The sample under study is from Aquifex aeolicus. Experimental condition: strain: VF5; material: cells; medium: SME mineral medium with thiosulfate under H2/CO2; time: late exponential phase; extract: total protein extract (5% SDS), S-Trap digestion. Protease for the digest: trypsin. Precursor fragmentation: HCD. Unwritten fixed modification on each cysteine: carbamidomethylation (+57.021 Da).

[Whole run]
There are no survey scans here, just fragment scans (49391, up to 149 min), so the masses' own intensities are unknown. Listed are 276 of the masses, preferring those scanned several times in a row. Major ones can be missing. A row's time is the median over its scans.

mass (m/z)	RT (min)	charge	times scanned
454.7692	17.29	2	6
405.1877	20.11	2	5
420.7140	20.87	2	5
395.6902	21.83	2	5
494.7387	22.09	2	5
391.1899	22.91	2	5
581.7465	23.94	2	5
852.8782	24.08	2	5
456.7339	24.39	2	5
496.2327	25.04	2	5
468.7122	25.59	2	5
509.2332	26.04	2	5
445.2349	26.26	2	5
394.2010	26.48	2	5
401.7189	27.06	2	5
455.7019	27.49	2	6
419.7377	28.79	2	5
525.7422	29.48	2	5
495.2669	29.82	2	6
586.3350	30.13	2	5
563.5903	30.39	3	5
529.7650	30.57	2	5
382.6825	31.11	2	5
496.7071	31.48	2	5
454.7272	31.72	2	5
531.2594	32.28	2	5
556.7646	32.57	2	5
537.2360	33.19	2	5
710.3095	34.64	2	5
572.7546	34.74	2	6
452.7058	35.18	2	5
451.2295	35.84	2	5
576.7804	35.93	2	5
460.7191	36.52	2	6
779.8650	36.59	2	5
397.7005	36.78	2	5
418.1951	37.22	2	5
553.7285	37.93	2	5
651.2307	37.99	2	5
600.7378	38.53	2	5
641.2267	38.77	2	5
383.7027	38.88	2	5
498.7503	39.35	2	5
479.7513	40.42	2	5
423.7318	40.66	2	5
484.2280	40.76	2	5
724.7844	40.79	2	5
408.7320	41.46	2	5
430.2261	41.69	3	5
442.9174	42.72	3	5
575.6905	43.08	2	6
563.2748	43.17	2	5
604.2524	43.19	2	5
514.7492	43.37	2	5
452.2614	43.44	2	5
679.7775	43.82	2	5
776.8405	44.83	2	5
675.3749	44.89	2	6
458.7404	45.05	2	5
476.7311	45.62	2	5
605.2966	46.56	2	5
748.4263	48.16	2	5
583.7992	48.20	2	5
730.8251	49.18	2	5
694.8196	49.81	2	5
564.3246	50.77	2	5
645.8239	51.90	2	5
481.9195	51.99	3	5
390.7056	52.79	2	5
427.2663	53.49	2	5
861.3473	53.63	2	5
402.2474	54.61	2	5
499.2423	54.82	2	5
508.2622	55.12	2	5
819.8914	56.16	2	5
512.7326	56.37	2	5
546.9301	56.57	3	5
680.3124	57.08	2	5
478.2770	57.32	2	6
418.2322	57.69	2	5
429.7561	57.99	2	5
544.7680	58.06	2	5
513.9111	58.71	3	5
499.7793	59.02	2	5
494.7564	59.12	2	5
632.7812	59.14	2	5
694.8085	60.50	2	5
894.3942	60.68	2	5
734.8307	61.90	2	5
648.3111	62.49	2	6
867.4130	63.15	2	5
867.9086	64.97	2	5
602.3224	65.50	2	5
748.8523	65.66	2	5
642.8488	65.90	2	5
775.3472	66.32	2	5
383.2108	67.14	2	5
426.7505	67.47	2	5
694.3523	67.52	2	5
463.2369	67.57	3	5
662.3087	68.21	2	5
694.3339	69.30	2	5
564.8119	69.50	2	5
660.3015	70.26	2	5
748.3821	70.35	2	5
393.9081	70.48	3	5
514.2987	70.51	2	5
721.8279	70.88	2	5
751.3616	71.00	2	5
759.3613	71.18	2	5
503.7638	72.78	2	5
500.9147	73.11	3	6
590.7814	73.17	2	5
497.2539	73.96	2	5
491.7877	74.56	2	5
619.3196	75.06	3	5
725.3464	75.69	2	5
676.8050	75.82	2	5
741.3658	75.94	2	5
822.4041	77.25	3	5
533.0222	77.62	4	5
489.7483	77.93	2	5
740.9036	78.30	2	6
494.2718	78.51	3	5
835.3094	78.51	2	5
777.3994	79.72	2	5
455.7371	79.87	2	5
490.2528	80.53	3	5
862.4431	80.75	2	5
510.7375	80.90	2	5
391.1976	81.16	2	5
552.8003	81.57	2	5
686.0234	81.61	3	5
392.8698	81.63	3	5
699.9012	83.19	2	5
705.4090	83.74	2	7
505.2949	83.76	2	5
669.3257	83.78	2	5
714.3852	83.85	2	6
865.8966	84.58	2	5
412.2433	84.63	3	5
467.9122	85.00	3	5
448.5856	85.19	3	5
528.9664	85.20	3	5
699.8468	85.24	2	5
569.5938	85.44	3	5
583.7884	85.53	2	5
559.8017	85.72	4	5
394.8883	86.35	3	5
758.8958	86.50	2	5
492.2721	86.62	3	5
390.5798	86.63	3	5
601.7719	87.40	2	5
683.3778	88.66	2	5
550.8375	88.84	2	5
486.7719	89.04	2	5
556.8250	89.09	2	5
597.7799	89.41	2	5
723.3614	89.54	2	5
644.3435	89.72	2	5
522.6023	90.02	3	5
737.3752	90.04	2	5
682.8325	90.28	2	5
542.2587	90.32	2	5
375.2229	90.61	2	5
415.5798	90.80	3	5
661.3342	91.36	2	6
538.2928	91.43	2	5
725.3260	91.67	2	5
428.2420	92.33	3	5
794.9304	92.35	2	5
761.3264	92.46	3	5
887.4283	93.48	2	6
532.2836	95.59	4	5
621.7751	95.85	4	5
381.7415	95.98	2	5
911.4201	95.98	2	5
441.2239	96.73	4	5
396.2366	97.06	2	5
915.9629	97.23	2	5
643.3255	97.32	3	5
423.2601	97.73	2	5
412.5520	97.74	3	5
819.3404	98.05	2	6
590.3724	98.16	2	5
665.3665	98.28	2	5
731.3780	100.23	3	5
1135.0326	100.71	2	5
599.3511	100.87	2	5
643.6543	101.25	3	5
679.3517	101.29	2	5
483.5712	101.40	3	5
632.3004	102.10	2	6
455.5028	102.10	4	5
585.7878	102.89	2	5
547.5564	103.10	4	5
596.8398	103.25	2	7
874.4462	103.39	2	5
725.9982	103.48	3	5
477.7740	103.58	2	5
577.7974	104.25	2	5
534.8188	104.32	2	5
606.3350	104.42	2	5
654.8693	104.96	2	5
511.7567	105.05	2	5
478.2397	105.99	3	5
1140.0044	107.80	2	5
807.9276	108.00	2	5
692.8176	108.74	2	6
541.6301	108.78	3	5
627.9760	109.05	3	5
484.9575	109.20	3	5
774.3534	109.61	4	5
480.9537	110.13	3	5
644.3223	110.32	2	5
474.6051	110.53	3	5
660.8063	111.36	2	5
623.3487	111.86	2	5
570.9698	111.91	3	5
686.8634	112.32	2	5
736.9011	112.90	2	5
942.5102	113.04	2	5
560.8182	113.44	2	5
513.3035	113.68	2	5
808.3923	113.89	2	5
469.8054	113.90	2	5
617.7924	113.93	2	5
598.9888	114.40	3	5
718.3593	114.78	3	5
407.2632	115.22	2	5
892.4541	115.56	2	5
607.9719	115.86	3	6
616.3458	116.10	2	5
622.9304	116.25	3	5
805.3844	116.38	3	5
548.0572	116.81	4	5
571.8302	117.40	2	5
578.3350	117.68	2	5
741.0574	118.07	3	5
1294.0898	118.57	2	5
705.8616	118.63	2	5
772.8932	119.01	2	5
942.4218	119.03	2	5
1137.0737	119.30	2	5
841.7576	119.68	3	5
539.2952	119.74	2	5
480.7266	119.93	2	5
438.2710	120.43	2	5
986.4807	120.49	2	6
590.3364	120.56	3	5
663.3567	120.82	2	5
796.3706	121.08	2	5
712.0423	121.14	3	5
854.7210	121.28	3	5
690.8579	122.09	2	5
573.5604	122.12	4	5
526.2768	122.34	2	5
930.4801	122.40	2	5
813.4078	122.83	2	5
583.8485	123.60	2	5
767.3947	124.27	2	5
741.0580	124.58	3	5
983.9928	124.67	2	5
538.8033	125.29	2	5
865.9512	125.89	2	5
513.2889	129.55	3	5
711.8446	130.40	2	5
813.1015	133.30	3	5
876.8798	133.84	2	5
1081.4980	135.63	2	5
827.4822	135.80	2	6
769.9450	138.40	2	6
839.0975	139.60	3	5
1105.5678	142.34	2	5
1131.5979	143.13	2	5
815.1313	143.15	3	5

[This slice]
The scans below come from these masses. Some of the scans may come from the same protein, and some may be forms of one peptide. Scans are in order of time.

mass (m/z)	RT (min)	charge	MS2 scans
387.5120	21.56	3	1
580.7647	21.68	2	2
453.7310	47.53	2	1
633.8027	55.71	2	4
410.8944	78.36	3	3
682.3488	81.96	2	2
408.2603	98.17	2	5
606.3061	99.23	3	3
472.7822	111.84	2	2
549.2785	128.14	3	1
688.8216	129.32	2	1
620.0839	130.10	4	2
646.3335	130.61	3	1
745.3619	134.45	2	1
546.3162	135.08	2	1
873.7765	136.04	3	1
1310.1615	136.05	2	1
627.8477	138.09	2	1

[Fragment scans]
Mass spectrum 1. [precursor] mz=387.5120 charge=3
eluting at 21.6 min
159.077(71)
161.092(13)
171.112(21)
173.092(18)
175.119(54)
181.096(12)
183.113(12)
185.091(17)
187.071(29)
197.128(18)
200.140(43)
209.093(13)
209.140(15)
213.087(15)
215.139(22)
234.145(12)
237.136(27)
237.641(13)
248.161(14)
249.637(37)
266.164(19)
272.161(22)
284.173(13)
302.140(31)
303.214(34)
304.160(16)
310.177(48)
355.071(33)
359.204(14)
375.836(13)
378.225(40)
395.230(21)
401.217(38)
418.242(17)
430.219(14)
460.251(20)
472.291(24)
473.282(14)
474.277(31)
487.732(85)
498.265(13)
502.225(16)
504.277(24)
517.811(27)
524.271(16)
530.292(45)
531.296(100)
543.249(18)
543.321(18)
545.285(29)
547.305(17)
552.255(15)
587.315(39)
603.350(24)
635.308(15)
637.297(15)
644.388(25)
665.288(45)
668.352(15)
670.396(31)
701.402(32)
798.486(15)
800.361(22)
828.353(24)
Likeliest peptide: GEDRETYYK, probability 0.95
Ion assignments: 159.077 (a2) | 187.071 (b2) | 310.177 (y2) | 430.219 (y6(2+)) | 487.732 (y7(2+)) | 543.249 (y8-H2O(2+)) | 552.255 (y8(2+))

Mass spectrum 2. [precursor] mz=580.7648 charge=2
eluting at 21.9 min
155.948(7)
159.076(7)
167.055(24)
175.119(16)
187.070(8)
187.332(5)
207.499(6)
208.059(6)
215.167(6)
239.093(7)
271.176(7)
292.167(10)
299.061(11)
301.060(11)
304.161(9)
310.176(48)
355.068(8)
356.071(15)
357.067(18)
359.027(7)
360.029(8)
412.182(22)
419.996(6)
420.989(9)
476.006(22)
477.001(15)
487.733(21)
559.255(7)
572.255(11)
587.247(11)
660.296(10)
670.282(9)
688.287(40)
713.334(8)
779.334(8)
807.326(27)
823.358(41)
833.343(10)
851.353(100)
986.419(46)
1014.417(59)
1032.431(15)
Same neutral mass as scan 1, in a different charge state and at about the same time. Shared peaks include scan 1's b2, y2 and y7(2+).
Likeliest peptide: GEDRETYYK, probability 0.95
Ion assignments: 159.076 (a2) | 187.070 (b2) | 292.167 (y2-H2O) | 310.176 (y2) | 487.733 (y7(2+)) | 572.255 (precursor-NH3(2+)) | 587.247 (b5) | 660.296 (a6) | 670.282 (b6-H2O) | 688.287 (b6) | 823.358 (a7) | 833.343 (b7-H2O) | 851.353 (b7) | 986.419 (a8) | 1014.417 (b8)

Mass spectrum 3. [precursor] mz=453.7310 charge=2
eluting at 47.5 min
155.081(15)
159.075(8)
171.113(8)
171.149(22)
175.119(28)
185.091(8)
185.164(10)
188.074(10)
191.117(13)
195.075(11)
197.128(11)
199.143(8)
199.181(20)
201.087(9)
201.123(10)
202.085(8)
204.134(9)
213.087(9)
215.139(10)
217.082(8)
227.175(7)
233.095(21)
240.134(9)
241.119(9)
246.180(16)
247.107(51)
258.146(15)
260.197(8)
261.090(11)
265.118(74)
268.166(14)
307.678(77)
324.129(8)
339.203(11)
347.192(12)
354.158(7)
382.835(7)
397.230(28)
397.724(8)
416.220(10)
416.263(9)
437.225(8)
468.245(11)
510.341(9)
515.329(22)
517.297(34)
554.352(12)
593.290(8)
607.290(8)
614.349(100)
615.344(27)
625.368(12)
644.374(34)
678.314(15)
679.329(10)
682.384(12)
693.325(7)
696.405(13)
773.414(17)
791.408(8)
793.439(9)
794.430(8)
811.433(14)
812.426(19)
Likeliest peptide: EYPGLAEK, probability 0.85
Ion assignments: 258.146 (y2-H2O) | 265.118 (a2) | 268.166 (int. PGL) | 307.678 (y6(2+)) | 339.203 (int. PGLA) | 347.192 (y3) | 468.245 (int. PGLAE) | 517.297 (y5) | 614.349 (y6)

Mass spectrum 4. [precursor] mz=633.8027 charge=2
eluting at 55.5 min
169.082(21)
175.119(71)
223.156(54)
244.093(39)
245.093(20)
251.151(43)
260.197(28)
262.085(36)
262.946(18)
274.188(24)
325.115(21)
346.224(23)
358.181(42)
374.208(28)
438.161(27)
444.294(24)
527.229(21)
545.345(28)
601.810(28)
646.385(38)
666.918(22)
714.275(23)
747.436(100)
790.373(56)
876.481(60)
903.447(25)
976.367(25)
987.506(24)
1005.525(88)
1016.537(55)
Likeliest peptide: GGM[Oxidation]EETTTGVIR, probability 0.99
Ion assignments: 175.119 (y1) | 262.085 (b3) | 444.294 (y4) | 545.345 (y5) | 601.810 (precursor-CH4SO(2+)) | 646.385 (y6) | 747.436 (y7) | 876.481 (y8) | 987.506 (y9-H2O) | 1005.525 (y9)

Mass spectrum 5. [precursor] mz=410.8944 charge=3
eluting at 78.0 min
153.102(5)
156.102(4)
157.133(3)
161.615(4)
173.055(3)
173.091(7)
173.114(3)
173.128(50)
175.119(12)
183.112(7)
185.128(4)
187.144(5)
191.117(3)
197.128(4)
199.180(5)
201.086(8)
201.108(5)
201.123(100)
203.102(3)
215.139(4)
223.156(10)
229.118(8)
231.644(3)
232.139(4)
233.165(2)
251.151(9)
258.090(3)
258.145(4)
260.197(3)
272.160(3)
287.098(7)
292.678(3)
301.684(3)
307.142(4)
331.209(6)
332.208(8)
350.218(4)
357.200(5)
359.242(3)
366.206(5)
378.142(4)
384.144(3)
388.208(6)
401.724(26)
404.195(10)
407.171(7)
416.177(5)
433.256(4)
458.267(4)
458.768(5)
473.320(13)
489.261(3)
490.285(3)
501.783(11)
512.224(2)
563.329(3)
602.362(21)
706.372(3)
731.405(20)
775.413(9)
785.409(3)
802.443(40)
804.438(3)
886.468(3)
Likeliest peptide: DLSLAEEGLKR, probability 0.99
Ion assignments: 157.133 (int. LA-CO) | 173.091 (int. AE-CO) | 175.119 (y1) | 185.128 (int. LA) | 201.086 (int. AE) | 201.123 (a2) | 229.118 (b2) | 272.160 (int. SLA) | 292.678 (y5-H2O(2+)) | 301.684 (y5(2+)) | 357.200 (y6-H2O(2+)) | 366.206 (y6(2+)) | 401.724 (y7(2+)) | 458.267 (y8(2+)) | 473.320 (y4) | 501.783 (y9(2+)) | 602.362 (y5) | 731.405 (y6) | 785.409 (y7-NH3) | 802.443 (y7)

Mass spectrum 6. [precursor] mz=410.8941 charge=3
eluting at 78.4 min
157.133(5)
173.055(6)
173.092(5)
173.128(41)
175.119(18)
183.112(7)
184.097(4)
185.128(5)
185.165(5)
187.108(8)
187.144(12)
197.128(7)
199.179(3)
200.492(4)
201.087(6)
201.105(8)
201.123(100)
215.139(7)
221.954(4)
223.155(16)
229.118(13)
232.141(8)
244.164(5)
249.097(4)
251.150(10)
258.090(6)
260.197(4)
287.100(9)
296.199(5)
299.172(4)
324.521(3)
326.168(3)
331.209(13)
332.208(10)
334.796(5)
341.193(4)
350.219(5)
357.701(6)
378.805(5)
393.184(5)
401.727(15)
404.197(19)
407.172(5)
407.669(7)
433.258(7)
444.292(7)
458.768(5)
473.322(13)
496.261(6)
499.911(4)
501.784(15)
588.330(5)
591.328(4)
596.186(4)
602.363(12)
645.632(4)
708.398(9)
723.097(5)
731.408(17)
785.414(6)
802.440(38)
Same precursor as scan 5 and at about the same time. Shared peaks include that scan's b2, y1, y4, y5, y6, y7, y7(2+) and y9(2+).
Likeliest peptide: DLSLAEEGLKR, probability 0.99
Ion assignments: 157.133 (int. LA-CO) | 173.092 (int. AE-CO) | 175.119 (y1) | 185.128 (int. LA) | 201.087 (int. AE) | 201.123 (a2) | 229.118 (b2) | 401.727 (y7(2+)) | 473.322 (y4) | 501.784 (y9(2+)) | 602.363 (y5) | 731.408 (y6) | 785.414 (y7-NH3) | 802.440 (y7)

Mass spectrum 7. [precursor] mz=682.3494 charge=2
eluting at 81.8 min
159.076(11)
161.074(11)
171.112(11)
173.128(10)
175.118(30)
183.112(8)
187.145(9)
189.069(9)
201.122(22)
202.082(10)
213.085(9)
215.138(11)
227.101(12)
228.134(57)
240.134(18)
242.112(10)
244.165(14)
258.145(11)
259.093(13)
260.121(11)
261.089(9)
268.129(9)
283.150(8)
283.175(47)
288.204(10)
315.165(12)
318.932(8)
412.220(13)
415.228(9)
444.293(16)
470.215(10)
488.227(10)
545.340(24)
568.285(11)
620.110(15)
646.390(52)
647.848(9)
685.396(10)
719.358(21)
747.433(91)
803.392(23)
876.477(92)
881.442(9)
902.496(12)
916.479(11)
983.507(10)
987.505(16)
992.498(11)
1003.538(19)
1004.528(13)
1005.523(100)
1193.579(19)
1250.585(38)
Against scan 4, the neutral mass is about 97.09 Da heavier. The peaks in common include that scan's y1, y4, y5, y6, y7, y8 and y9.
Likeliest peptide: LGGMEETTTGVIR, probability 0.99
Ion assignments: 159.076 (int. TG) | 161.074 (int. GM-CO) | 171.112 (b2) | 175.118 (y1) | 189.069 (int. GM) | 228.134 (b3) | 240.134 (int. TGV-H2O) | 258.145 (int. TGV) | 259.093 (int. EE) | 261.089 (int. ME) | 288.204 (y2) | 444.293 (y4) | 545.340 (y5) | 646.390 (y6) | 747.433 (y7) | 876.477 (y8) | 987.505 (y9-H2O) | 1005.523 (y9) | 1193.579 (y11) | 1250.585 (y12)

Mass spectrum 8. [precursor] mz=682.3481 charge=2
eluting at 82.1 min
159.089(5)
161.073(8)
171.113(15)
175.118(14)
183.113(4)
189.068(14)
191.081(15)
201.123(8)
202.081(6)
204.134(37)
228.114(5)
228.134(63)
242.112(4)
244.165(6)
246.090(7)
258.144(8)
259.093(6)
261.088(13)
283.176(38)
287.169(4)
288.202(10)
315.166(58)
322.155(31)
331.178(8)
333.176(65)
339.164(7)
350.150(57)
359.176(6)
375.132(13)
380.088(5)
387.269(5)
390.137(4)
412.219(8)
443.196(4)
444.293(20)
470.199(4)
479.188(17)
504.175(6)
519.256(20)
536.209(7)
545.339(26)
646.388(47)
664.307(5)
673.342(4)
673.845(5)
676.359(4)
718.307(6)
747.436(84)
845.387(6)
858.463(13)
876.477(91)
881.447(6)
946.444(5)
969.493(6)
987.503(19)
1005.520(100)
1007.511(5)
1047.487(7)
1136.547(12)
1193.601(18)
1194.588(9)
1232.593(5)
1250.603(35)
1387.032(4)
The same precursor as scan 7 and at about the same time. Recurring here: scan 7's y2, y4, y5, y6, y7, y8, y9 and y12.
Likeliest peptide: LGGMEETTTGVIR, probability 0.99
Ion assignments: 161.073 (int. GM-CO) | 171.113 (b2) | 175.118 (y1) | 189.068 (int. GM) | 228.134 (b3) | 246.090 (int. GGM) | 258.144 (int. TGV) | 259.093 (int. EE) | 261.088 (int. ME) | 288.202 (y2) | 331.178 (a4) | 359.176 (b4) | 375.132 (int. GGME) | 387.269 (y3) | 444.293 (y4) | 545.339 (y5) | 646.388 (y6) | 673.342 (precursor-H2O(2+)) | 673.845 (precursor-H2O(2+) 13C) | 718.307 (b7) | 747.436 (y7) | 858.463 (y8-H2O) | 876.477 (y8) | 987.503 (y9-H2O) | 1005.520 (y9) | 1232.593 (y12-H2O) | 1250.603 (y12)

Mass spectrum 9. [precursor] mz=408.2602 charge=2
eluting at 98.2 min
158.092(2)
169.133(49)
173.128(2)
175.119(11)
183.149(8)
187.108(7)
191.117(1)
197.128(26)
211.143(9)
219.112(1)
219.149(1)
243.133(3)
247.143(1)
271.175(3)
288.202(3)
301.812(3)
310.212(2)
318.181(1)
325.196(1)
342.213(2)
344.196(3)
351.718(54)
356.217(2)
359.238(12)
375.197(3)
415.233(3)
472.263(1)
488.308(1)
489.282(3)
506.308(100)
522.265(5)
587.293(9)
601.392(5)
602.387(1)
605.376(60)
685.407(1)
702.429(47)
Likeliest peptide: IPVFAIR, probability 0.99
Ion assignments: 158.092 (y1-NH3) | 169.133 (int. PV-CO) | 175.119 (y1) | 183.149 (a2) | 191.117 (int. FA-CO) | 197.128 (int. PV) | 211.143 (b2) | 219.112 (int. FA) | 219.149 (int. VF-CO) | 247.143 (int. VF) | 271.175 (y2-NH3) | 288.202 (y2) | 310.212 (b3) | 318.181 (int. VFA) | 342.213 (y3-NH3) | 344.196 (int. PVF) | 351.718 (y6(2+)) | 359.238 (y3) | 415.233 (int. PVFA) | 489.282 (y4-NH3) | 506.308 (y4) | 605.376 (y5) | 685.407 (y6-NH3) | 702.429 (y6)

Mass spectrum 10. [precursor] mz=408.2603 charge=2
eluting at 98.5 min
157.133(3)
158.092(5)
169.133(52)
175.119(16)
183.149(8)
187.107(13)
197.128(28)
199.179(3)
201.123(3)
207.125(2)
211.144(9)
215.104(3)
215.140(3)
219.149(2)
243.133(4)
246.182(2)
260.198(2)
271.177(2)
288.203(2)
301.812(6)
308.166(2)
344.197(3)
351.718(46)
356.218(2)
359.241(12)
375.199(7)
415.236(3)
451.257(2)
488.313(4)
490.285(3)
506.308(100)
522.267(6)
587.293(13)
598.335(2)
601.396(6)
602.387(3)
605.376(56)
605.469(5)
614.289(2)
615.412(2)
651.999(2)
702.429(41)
Same precursor as scan 9 and at about the same time. The peaks in common include that scan's b2, y1, y2, y3, y4, y5, y6 and y6(2+).
Likeliest peptide: IPVFAIR, probability 0.99
Ion assignments: 158.092 (y1-NH3) | 169.133 (int. PV-CO) | 175.119 (y1) | 183.149 (a2) | 197.128 (int. PV) | 211.144 (b2) | 271.177 (y2-NH3) | 288.203 (y2) | 344.197 (int. PVF) | 351.718 (y6(2+)) | 359.241 (y3) | 415.236 (int. PVFA) | 506.308 (y4) | 605.376 (y5) | 702.429 (y6)

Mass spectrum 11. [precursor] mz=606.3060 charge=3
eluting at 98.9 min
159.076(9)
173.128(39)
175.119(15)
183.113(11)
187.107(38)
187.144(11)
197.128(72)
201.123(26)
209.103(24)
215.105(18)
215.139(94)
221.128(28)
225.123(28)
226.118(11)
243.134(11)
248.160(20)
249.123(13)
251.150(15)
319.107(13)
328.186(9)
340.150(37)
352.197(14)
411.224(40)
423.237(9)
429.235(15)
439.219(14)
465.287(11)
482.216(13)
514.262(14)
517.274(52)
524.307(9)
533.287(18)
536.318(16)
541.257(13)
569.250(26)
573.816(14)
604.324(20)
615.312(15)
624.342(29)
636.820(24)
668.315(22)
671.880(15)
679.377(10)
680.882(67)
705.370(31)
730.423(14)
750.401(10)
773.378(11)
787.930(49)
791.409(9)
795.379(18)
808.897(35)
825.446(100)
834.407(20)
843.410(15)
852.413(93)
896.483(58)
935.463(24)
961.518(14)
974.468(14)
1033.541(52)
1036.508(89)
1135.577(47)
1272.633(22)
Likeliest peptide: ISACLHVTTETANLMR, probability 0.99
Ion assignments: 173.128 (a2) | 175.119 (y1) | 183.113 (b2-H2O) | 201.123 (b2) | 319.107 (int. SAC) | 482.216 (int. ACLH) | 533.287 (y4) | 604.324 (y5) | 636.820 (y11(2+)) | 705.370 (y6) | 773.378 (y13(2+)) | 808.897 (y14(2+)) | 834.407 (y7) | 843.410 (y15-H2O(2+)) | 852.413 (y15(2+)) | 935.463 (y8) | 1036.508 (y9) | 1135.577 (y10) | 1272.633 (y11)
Probably mixed in: EIDVLTIHAPLTHETK (3+), giving 243.134 (b2) | 248.160 (y2) | 514.262 (y4) | 615.312 (y5) | 825.446 (y7) | 896.483 (y8) | 1033.541 (y9)

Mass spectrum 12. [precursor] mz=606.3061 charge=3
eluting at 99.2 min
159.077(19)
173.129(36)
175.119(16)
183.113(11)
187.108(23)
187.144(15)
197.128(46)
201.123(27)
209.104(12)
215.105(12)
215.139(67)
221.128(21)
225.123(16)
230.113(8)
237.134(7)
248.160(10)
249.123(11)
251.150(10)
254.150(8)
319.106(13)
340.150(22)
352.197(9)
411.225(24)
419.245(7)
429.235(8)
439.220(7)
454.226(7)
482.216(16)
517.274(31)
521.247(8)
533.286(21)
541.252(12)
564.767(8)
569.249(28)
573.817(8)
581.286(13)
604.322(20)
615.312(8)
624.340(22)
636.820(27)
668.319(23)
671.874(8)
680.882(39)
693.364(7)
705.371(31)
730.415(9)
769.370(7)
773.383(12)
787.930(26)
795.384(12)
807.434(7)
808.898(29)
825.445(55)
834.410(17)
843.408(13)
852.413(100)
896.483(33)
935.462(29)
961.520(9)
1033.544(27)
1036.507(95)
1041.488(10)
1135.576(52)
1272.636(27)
Same precursor as scan 11 and at about the same time. Shared peaks include that scan's y8, y9, y10, y11, y11(2+), y13(2+), y14(2+) and y15(2+).
Likeliest peptide: ISACLHVTTETANLMR, probability 0.99
Ion assignments: 159.077 (int. SA) | 173.129 (a2) | 175.119 (y1) | 183.113 (b2-H2O) | 201.123 (b2) | 237.134 (int. HV) | 251.150 (int. LH) | 254.150 (b3-H2O) | 319.106 (int. SAC) | 419.245 (y3) | 482.216 (int. ACLH) | 533.286 (y4) | 604.322 (y5) | 636.820 (y11(2+)) | 693.364 (y12(2+)) | 705.371 (y6) | 773.383 (y13(2+)) | 808.898 (y14(2+)) | 834.410 (y7) | 843.408 (y15-H2O(2+)) | 852.413 (y15(2+)) | 935.462 (y8) | 1036.507 (y9) | 1135.576 (y10) | 1272.636 (y11)
Probably mixed in: EIDVLTIHAPLTHETK (3+), giving 248.160 (y2) | 615.312 (y5) | 825.445 (y7) | 896.483 (y8) | 1033.544 (y9)

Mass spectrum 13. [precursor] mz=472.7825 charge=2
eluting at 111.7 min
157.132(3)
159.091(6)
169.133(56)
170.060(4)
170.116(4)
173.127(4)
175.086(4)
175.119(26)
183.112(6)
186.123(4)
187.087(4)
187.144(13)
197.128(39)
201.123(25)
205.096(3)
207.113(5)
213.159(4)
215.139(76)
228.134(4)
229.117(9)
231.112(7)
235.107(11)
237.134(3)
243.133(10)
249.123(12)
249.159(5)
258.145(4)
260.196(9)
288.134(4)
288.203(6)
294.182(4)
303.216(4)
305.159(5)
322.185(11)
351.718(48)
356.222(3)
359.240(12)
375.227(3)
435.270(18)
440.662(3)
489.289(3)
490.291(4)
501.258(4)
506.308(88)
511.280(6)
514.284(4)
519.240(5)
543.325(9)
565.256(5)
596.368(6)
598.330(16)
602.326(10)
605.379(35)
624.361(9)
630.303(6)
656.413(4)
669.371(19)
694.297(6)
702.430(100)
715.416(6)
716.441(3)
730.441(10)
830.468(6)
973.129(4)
Relative to scan 10, the neutral mass is about 129.04 Da heavier. Recurring here: that scan's y1, y2, y3, y4, y5, y6 and y6(2+).
Likeliest peptide: EIPVFAIR, probability 0.99
Ion assignments: 169.133 (int. PV-CO) | 175.119 (y1) | 197.128 (int. PV) | 215.139 (a2) | 243.133 (b2) | 288.203 (y2) | 351.718 (y6(2+)) | 359.240 (y3) | 506.308 (y4) | 605.379 (y5) | 702.430 (y6)

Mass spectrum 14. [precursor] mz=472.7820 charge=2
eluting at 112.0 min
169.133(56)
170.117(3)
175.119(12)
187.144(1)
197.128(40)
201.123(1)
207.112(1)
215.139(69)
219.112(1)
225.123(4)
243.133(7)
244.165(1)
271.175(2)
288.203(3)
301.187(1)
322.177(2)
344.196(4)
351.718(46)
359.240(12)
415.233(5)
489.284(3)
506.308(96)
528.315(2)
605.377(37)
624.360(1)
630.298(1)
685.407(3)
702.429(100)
Same precursor as scan 13 and at about the same time. The peaks in common include that scan's b2, y1, y2, y3, y4, y5, y6 and y6(2+).
Likeliest peptide: EIPVFAIR, probability 0.99
Ion assignments: 169.133 (int. PV-CO) | 175.119 (y1) | 197.128 (int. PV) | 215.139 (a2) | 219.112 (int. FA) | 225.123 (b2-H2O) | 243.133 (b2) | 271.175 (y2-NH3) | 288.203 (y2) | 322.177 (b3-H2O) | 344.196 (int. PVF) | 351.718 (y6(2+)) | 359.240 (y3) | 415.233 (int. PVFA) | 489.284 (y4-NH3) | 506.308 (y4) | 528.315 (int. PVFAI) | 605.377 (y5) | 685.407 (y6-NH3) | 702.429 (y6)

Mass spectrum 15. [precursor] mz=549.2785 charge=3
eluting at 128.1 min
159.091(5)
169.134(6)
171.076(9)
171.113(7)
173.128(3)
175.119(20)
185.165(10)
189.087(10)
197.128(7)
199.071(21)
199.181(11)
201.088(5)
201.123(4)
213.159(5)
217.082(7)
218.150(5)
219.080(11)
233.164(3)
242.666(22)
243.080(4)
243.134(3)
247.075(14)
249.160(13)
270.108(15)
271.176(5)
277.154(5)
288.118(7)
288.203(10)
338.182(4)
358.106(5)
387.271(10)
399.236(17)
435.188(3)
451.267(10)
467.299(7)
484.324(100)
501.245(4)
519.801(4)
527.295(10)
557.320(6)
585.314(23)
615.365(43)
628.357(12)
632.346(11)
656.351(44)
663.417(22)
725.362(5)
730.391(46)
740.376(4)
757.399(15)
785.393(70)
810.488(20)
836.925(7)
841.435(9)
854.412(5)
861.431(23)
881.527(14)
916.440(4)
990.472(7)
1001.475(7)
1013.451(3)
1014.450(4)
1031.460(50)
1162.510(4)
Likeliest peptide: RIEWAEMDMPVLR, probability 0.99
Ion assignments: 159.091 (immonium W) | 169.134 (int. PV-CO) | 175.119 (y1) | 185.165 (int. VL-CO) | 197.128 (int. PV) | 201.088 (int. AE) | 213.159 (int. VL) | 219.080 (int. MD-CO) | 242.666 (y4(2+)) | 243.134 (int. IE) | 247.075 (int. MD) | 271.176 (y2-NH3) | 288.203 (y2) | 387.271 (y3) | 399.236 (b3) | 467.299 (y4-NH3) | 484.324 (y4) | 557.320 (a4) | 585.314 (b4) | 615.365 (y5) | 628.357 (a5) | 656.351 (b5) | 730.391 (y6) | 757.399 (a6) | 785.393 (b6) | 861.431 (y7) | 916.440 (b7) | 990.472 (y8) | 1013.451 (b8-H2O) | 1031.460 (b8) | 1162.510 (b9)

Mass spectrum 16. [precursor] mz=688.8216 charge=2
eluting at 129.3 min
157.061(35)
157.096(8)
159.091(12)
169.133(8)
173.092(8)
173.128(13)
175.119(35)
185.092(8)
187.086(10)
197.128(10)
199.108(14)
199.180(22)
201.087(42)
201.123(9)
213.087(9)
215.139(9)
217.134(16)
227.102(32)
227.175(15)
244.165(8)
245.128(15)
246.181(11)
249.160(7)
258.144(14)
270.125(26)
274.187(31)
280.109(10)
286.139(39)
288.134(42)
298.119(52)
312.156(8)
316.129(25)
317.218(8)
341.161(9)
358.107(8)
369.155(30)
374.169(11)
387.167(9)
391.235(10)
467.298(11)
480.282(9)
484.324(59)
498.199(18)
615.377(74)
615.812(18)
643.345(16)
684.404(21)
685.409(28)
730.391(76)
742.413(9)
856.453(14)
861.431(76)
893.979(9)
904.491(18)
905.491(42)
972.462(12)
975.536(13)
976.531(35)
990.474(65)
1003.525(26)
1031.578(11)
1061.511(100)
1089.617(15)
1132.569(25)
Compared with scan 15, the neutral mass is about 269.19 Da lighter. The peaks in common include scan 15's y1, y4, y6, y7 and y8. Shifted by that mass: that scan's b4 to 316.129 (b2 here), b5 to 387.167 (b3 here).
Likeliest peptide: EWAEMDMPVLR, probability 0.99
Ion assignments: 159.091 (immonium W) | 169.133 (int. PV-CO) | 173.092 (int. AE-CO) | 175.119 (y1) | 197.128 (int. PV) | 201.087 (int. AE) | 288.134 (a2) | 298.119 (b2-H2O) | 316.129 (b2) | 369.155 (b3-H2O) | 387.167 (b3) | 467.298 (y4-NH3) | 484.324 (y4) | 498.199 (b4-H2O) | 730.391 (y6) | 861.431 (y7) | 972.462 (y8-H2O) | 990.474 (y8) | 1061.511 (y9)

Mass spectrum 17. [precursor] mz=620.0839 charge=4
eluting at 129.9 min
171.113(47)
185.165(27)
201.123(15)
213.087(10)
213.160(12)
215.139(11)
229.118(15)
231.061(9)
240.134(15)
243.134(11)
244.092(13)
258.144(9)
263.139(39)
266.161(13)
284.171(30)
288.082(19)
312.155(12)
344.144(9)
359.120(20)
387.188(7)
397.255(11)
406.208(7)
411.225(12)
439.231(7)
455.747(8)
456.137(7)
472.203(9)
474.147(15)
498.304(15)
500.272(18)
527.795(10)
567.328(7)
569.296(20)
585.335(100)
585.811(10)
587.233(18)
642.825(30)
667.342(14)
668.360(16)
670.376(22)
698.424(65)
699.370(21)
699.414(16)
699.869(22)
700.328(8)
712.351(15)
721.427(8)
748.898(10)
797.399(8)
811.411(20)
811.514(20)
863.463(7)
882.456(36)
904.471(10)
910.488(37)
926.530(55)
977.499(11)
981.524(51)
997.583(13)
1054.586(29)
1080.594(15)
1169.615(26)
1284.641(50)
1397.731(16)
Likeliest peptide: AVIEKEPDVVIDDGADLISTLHK, probability 0.99
Ion assignments: 171.113 (b2) | 185.165 (int. VI-CO) | 201.123 (int. IS) | 213.087 (int. PD) | 213.160 (int. VI) | 215.139 (int. TL) | 229.118 (int. ID) | 231.061 (int. DD) | 240.134 (int. EK-H2O) | 243.134 (int. IE) | 244.092 (int. DGA) | 258.144 (int. EK) | 266.161 (y2-H2O) | 284.171 (y2) | 288.082 (int. DDG) | 312.155 (int. PDV) | 344.144 (int. IDD) | 359.120 (int. DDGA) | 387.188 (int. EKE) | 397.255 (y3) | 411.225 (int. PDVV) | 439.231 (int. STLH) | 498.304 (y4) | 500.272 (int. IEKE) | 527.795 (y10(2+)) | 567.328 (y5-H2O) | 585.335 (y5) | 642.825 (y12(2+)) | 670.376 (b6) | 698.424 (y6) | 699.370 (y13(2+)) | 699.869 (y13(2+) 13C) | 748.898 (y14(2+)) | 882.456 (b8) | 904.471 (y17(2+)) | 926.530 (y8) | 981.524 (b9) | 1054.586 (y10) | 1080.594 (b10) | 1169.615 (y11) | 1284.641 (y12) | 1397.731 (y13)

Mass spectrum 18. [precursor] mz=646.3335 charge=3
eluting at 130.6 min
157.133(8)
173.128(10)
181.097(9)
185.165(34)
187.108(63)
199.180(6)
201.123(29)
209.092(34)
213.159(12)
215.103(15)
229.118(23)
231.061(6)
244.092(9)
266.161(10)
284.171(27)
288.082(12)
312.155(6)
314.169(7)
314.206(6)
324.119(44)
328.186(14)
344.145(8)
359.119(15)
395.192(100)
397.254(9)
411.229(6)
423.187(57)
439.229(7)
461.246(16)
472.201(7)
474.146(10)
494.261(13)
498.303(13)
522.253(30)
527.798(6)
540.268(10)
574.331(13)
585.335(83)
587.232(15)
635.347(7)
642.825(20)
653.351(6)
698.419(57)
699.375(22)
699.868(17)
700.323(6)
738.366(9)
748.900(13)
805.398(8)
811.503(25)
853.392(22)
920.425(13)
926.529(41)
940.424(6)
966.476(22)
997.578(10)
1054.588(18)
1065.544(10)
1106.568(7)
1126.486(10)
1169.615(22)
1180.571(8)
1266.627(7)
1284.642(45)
Relative to scan 17, the neutral mass is about 540.33 Da lighter. Recurring here: that scan's y6, y8, y10, y10(2+), y11, y12, y12(2+) and y14(2+). Shifted by that mass: scan 17's b10 to 540.268 (b5 here).
Likeliest peptide: EPDVVIDDGADLISTLHK, probability 0.99
Ion assignments: 173.128 (int. IS-CO) | 185.165 (int. VI-CO) | 187.108 (int. DV-CO) | 201.123 (int. IS) | 209.092 (b2-H2O) | 213.159 (int. VI) | 215.103 (int. DV) | 231.061 (int. DD) | 244.092 (int. DGA) | 266.161 (y2-H2O) | 284.171 (y2) | 288.082 (int. DDG) | 312.155 (int. PDV) | 314.169 (int. DVV) | 314.206 (int. LIS) | 324.119 (b3-H2O) | 344.145 (int. IDD) | 359.119 (int. DDGA) | 397.254 (y3) | 423.187 (b4-H2O) | 439.229 (int. STLH) | 498.303 (y4) | 522.253 (b5-H2O) | 527.798 (y10(2+)) | 540.268 (b5) | 585.335 (y5) | 642.825 (y12(2+)) | 653.351 (b6) | 698.419 (y6) | 748.900 (y14(2+)) | 811.503 (y7) | 926.529 (y8) | 940.424 (b9) | 1054.588 (y10) | 1126.486 (b11) | 1169.615 (y11) | 1266.627 (y12-H2O) | 1284.642 (y12)
Probably mixed in: LDVLDTFDEVK (2+), giving 229.118 (b2) | 328.186 (b3) | 738.366 (y6) | 853.392 (y7) | 966.476 (y8) | 1065.544 (y9) | 1180.571 (y10)

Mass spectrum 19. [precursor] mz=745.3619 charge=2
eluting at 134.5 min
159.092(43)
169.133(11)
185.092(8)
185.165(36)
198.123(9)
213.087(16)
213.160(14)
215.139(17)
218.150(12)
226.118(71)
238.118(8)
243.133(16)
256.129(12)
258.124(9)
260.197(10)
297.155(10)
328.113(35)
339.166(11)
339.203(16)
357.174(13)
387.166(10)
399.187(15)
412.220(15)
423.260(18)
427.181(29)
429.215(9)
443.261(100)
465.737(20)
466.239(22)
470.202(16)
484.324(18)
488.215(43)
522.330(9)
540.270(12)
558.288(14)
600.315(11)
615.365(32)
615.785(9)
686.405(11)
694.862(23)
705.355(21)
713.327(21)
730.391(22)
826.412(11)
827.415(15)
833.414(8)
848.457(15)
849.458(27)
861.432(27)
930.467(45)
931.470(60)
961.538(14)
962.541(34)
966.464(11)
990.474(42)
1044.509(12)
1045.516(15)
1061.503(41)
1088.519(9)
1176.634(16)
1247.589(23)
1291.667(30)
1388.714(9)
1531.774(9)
Against scan 16, the neutral mass is about 113.08 Da heavier. The peaks in common include that scan's y4, y6, y7, y8 and y9. Moved by the same mass: scan 16's b2 to 429.215 (b3 here).
Likeliest peptide: IEWAEMDMPVLR, probability 0.99
Ion assignments: 159.092 (immonium W) | 215.139 (a2) | 243.133 (b2) | 387.166 (int. EWA) | 429.215 (b3) | 484.324 (y4) | 615.365 (y5) | 615.785 (y10-NH3(2+)) | 730.391 (y6) | 861.432 (y7) | 990.474 (y8) | 1061.503 (y9) | 1247.589 (y10)

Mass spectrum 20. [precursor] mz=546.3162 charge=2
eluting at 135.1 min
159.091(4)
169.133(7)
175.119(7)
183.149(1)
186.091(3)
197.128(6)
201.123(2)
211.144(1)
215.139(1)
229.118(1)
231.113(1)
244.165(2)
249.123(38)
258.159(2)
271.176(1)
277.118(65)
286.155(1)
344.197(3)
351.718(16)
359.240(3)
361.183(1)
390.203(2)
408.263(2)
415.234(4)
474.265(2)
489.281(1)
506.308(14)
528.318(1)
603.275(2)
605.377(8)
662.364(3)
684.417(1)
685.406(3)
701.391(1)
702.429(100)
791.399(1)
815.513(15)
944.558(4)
Compared with scan 13, the neutral mass is about 147.07 Da heavier. Recurring here: that scan's y1, y3, y4, y5, y6 and y6(2+). Moved by the same mass: that scan's b2 to 390.203 (b3 here).
Likeliest peptide: FEIPVFAIR, probability 0.99
Ion assignments: 169.133 (int. PV-CO) | 175.119 (y1) | 183.149 (int. IP-CO) | 197.128 (int. PV) | 211.144 (int. IP) | 249.123 (a2) | 271.176 (y2-NH3) | 277.118 (b2) | 344.197 (int. PVF) | 351.718 (y6(2+)) | 359.240 (y3) | 390.203 (b3) | 408.263 (y7(2+)) | 415.234 (int. PVFA) | 489.281 (y4-NH3) | 506.308 (y4) | 528.318 (int. PVFAI) | 605.377 (y5) | 685.406 (y6-NH3) | 702.429 (y6) | 815.513 (y7) | 944.558 (y8)

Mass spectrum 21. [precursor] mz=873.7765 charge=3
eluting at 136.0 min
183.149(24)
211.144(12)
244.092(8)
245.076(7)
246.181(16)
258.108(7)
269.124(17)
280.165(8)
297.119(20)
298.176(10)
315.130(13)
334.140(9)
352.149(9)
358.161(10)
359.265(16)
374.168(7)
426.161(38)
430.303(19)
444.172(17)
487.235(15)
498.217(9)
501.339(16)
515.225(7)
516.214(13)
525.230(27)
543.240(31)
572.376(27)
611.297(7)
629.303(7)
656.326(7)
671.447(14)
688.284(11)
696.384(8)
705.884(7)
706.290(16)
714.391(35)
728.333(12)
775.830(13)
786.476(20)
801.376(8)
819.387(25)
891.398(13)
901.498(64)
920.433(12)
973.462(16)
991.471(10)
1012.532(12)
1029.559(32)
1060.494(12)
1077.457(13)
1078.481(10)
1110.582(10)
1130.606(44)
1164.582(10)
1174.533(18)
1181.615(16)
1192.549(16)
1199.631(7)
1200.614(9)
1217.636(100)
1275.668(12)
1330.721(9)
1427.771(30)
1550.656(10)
Likeliest peptide: EGGAEVYLTASNPLSTQDDVAAALVK, probability 0.99
Ion assignments: 183.149 (int. PL-CO) | 211.144 (int. PL) | 244.092 (b3) | 246.181 (y2) | 258.108 (int. GAE) | 280.165 (int. PLS-H2O) | 297.119 (b4-H2O) | 298.176 (int. PLS) | 315.130 (b4) | 359.265 (y3) | 374.168 (int. TASN) | 426.161 (b5-H2O) | 430.303 (y4) | 444.172 (b5) | 501.339 (y5) | 525.230 (b6-H2O) | 543.240 (b6) | 572.376 (y6) | 671.447 (y7) | 714.391 (y14(2+)) | 786.476 (y8) | 801.376 (b8-H2O) | 819.387 (b8) | 901.498 (y9) | 920.433 (b9) | 973.462 (b10-H2O) | 991.471 (b10) | 1012.532 (y10-NH3) | 1029.559 (y10) | 1060.494 (b11-H2O) | 1130.606 (y11) | 1174.533 (b12-H2O) | 1192.549 (b12) | 1199.631 (y12-H2O) | 1200.614 (y12-NH3) | 1217.636 (y12) | 1330.721 (y13) | 1427.771 (y14)

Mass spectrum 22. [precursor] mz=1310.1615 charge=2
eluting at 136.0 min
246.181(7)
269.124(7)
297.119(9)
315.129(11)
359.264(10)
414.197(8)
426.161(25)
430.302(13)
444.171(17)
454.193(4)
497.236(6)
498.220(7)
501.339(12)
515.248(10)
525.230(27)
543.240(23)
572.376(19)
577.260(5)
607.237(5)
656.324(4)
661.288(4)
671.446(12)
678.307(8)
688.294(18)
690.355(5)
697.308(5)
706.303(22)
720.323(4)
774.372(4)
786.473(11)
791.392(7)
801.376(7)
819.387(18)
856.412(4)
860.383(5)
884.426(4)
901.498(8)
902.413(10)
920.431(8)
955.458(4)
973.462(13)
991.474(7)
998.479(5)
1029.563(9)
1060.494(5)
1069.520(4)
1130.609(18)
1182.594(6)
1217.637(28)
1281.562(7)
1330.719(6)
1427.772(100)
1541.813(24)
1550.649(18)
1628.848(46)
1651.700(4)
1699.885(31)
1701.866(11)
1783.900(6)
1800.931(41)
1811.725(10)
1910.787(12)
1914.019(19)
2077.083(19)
Same neutral mass as scan 21, in a different charge state and at about the same time. The peaks in common include that scan's y7, y8, y9, y10, y11, y12, y13 and y14.
Likeliest peptide: EGGAEVYLTASNPLSTQDDVAAALVK, probability 0.99
Ion assignments: 246.181 (y2) | 297.119 (b4-H2O) | 315.129 (b4) | 359.264 (y3) | 426.161 (b5-H2O) | 430.302 (y4) | 444.171 (b5) | 501.339 (y5) | 515.248 (a6) | 525.230 (b6-H2O) | 543.240 (b6) | 572.376 (y6) | 671.446 (y7) | 678.307 (a7) | 688.294 (b7-H2O) | 706.303 (b7) | 786.473 (y8) | 791.392 (a8) | 801.376 (b8-H2O) | 819.387 (b8) | 901.498 (y9) | 920.431 (b9) | 973.462 (b10-H2O) | 991.474 (b10) | 1029.563 (y10) | 1060.494 (b11-H2O) | 1130.609 (y11) | 1217.637 (y12) | 1330.719 (y13) | 1427.772 (y14) | 1541.813 (y15) | 1628.848 (y16) | 1699.885 (y17) | 1783.900 (y18-NH3) | 1800.931 (y18) | 1914.019 (y19) | 2077.083 (y20)

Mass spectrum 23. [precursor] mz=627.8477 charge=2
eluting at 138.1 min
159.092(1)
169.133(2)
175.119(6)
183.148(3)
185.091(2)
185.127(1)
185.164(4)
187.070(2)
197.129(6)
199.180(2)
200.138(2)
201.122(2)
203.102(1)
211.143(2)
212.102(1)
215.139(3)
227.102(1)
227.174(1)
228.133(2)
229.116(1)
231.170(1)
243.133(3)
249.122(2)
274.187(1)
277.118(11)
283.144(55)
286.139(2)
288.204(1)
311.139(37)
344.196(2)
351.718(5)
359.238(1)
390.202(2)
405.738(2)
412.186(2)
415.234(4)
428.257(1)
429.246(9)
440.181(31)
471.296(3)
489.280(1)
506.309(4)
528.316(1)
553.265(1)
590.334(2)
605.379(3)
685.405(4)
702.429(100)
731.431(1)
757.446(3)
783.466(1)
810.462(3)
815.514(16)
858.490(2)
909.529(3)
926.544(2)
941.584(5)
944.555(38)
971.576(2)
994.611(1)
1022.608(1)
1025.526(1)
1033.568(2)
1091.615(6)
Against scan 20, this peptide measures about 163.06 Da heavier. Recurring here: that scan's y1, y3, y4, y5, y6, y6(2+), y7 and y8. Moved by the same mass: scan 20's b2 to 440.181 (b3 here), b3 to 553.265 (b4 here).
Likeliest peptide: YFEIPVFAIR, probability 0.99
Ion assignments: 169.133 (int. PV-CO) | 175.119 (y1) | 183.148 (int. IP-CO) | 185.127 (int. AI) | 197.129 (int. PV) | 211.143 (int. IP) | 215.139 (int. EI-CO) | 243.133 (int. EI) | 249.122 (int. FE-CO) | 277.118 (int. FE) | 283.144 (a2) | 288.204 (y2) | 311.139 (b2) | 344.196 (int. PVF) | 351.718 (y6(2+)) | 359.238 (y3) | 390.202 (int. FEI) | 412.186 (a3) | 415.234 (int. PVFA) | 440.181 (b3) | 489.280 (y4-NH3) | 506.309 (y4) | 528.316 (int. PVFAI) | 553.265 (b4) | 605.379 (y5) | 685.405 (y6-NH3) | 702.429 (y6) | 815.514 (y7) | 926.544 (y8-H2O) | 944.555 (y8) | 1091.615 (y9)

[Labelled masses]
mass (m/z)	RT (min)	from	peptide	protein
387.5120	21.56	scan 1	GEDRETYYK	ahcY
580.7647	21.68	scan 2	GEDRETYYK	ahcY
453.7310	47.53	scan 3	EYPGLAEK	ahcY
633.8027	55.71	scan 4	GGM[Oxidation]EETTTGVIR	ahcY
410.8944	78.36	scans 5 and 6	DLSLAEEGLKR	ahcY
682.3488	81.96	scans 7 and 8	LGGMEETTTGVIR	ahcY
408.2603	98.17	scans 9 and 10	IPVFAIR	ahcY
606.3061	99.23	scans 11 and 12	ISACLHVTTETANLMR	ahcY
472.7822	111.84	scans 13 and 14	EIPVFAIR	ahcY
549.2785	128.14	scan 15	RIEWAEMDMPVLR	ahcY
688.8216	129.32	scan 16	EWAEMDMPVLR	ahcY
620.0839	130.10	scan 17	AVIEKEPDVVIDDGADLISTLHK	ahcY
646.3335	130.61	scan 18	EPDVVIDDGADLISTLHK	ahcY
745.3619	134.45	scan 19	IEWAEMDMPVLR	ahcY
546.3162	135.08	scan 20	FEIPVFAIR	ahcY
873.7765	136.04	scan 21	EGGAEVYLTASNPLSTQDDVAAALVK	ahcY
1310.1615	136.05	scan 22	EGGAEVYLTASNPLSTQDDVAAALVK	ahcY
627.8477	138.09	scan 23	YFEIPVFAIR	ahcY

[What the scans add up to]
- Scans 1, 2, 3, 4, 5, 6, 7, 8, 9, 10, 11, 12, 13, 14, 15, 16, 17, 18, 19, 20, 21, 22 and 23: 16 peptides of Adenosylhomocysteinase (ahcY, O67240). These scans cover residues 7-29, 46-61, 65-109, 113-143 and 145-157 of its 418 residues.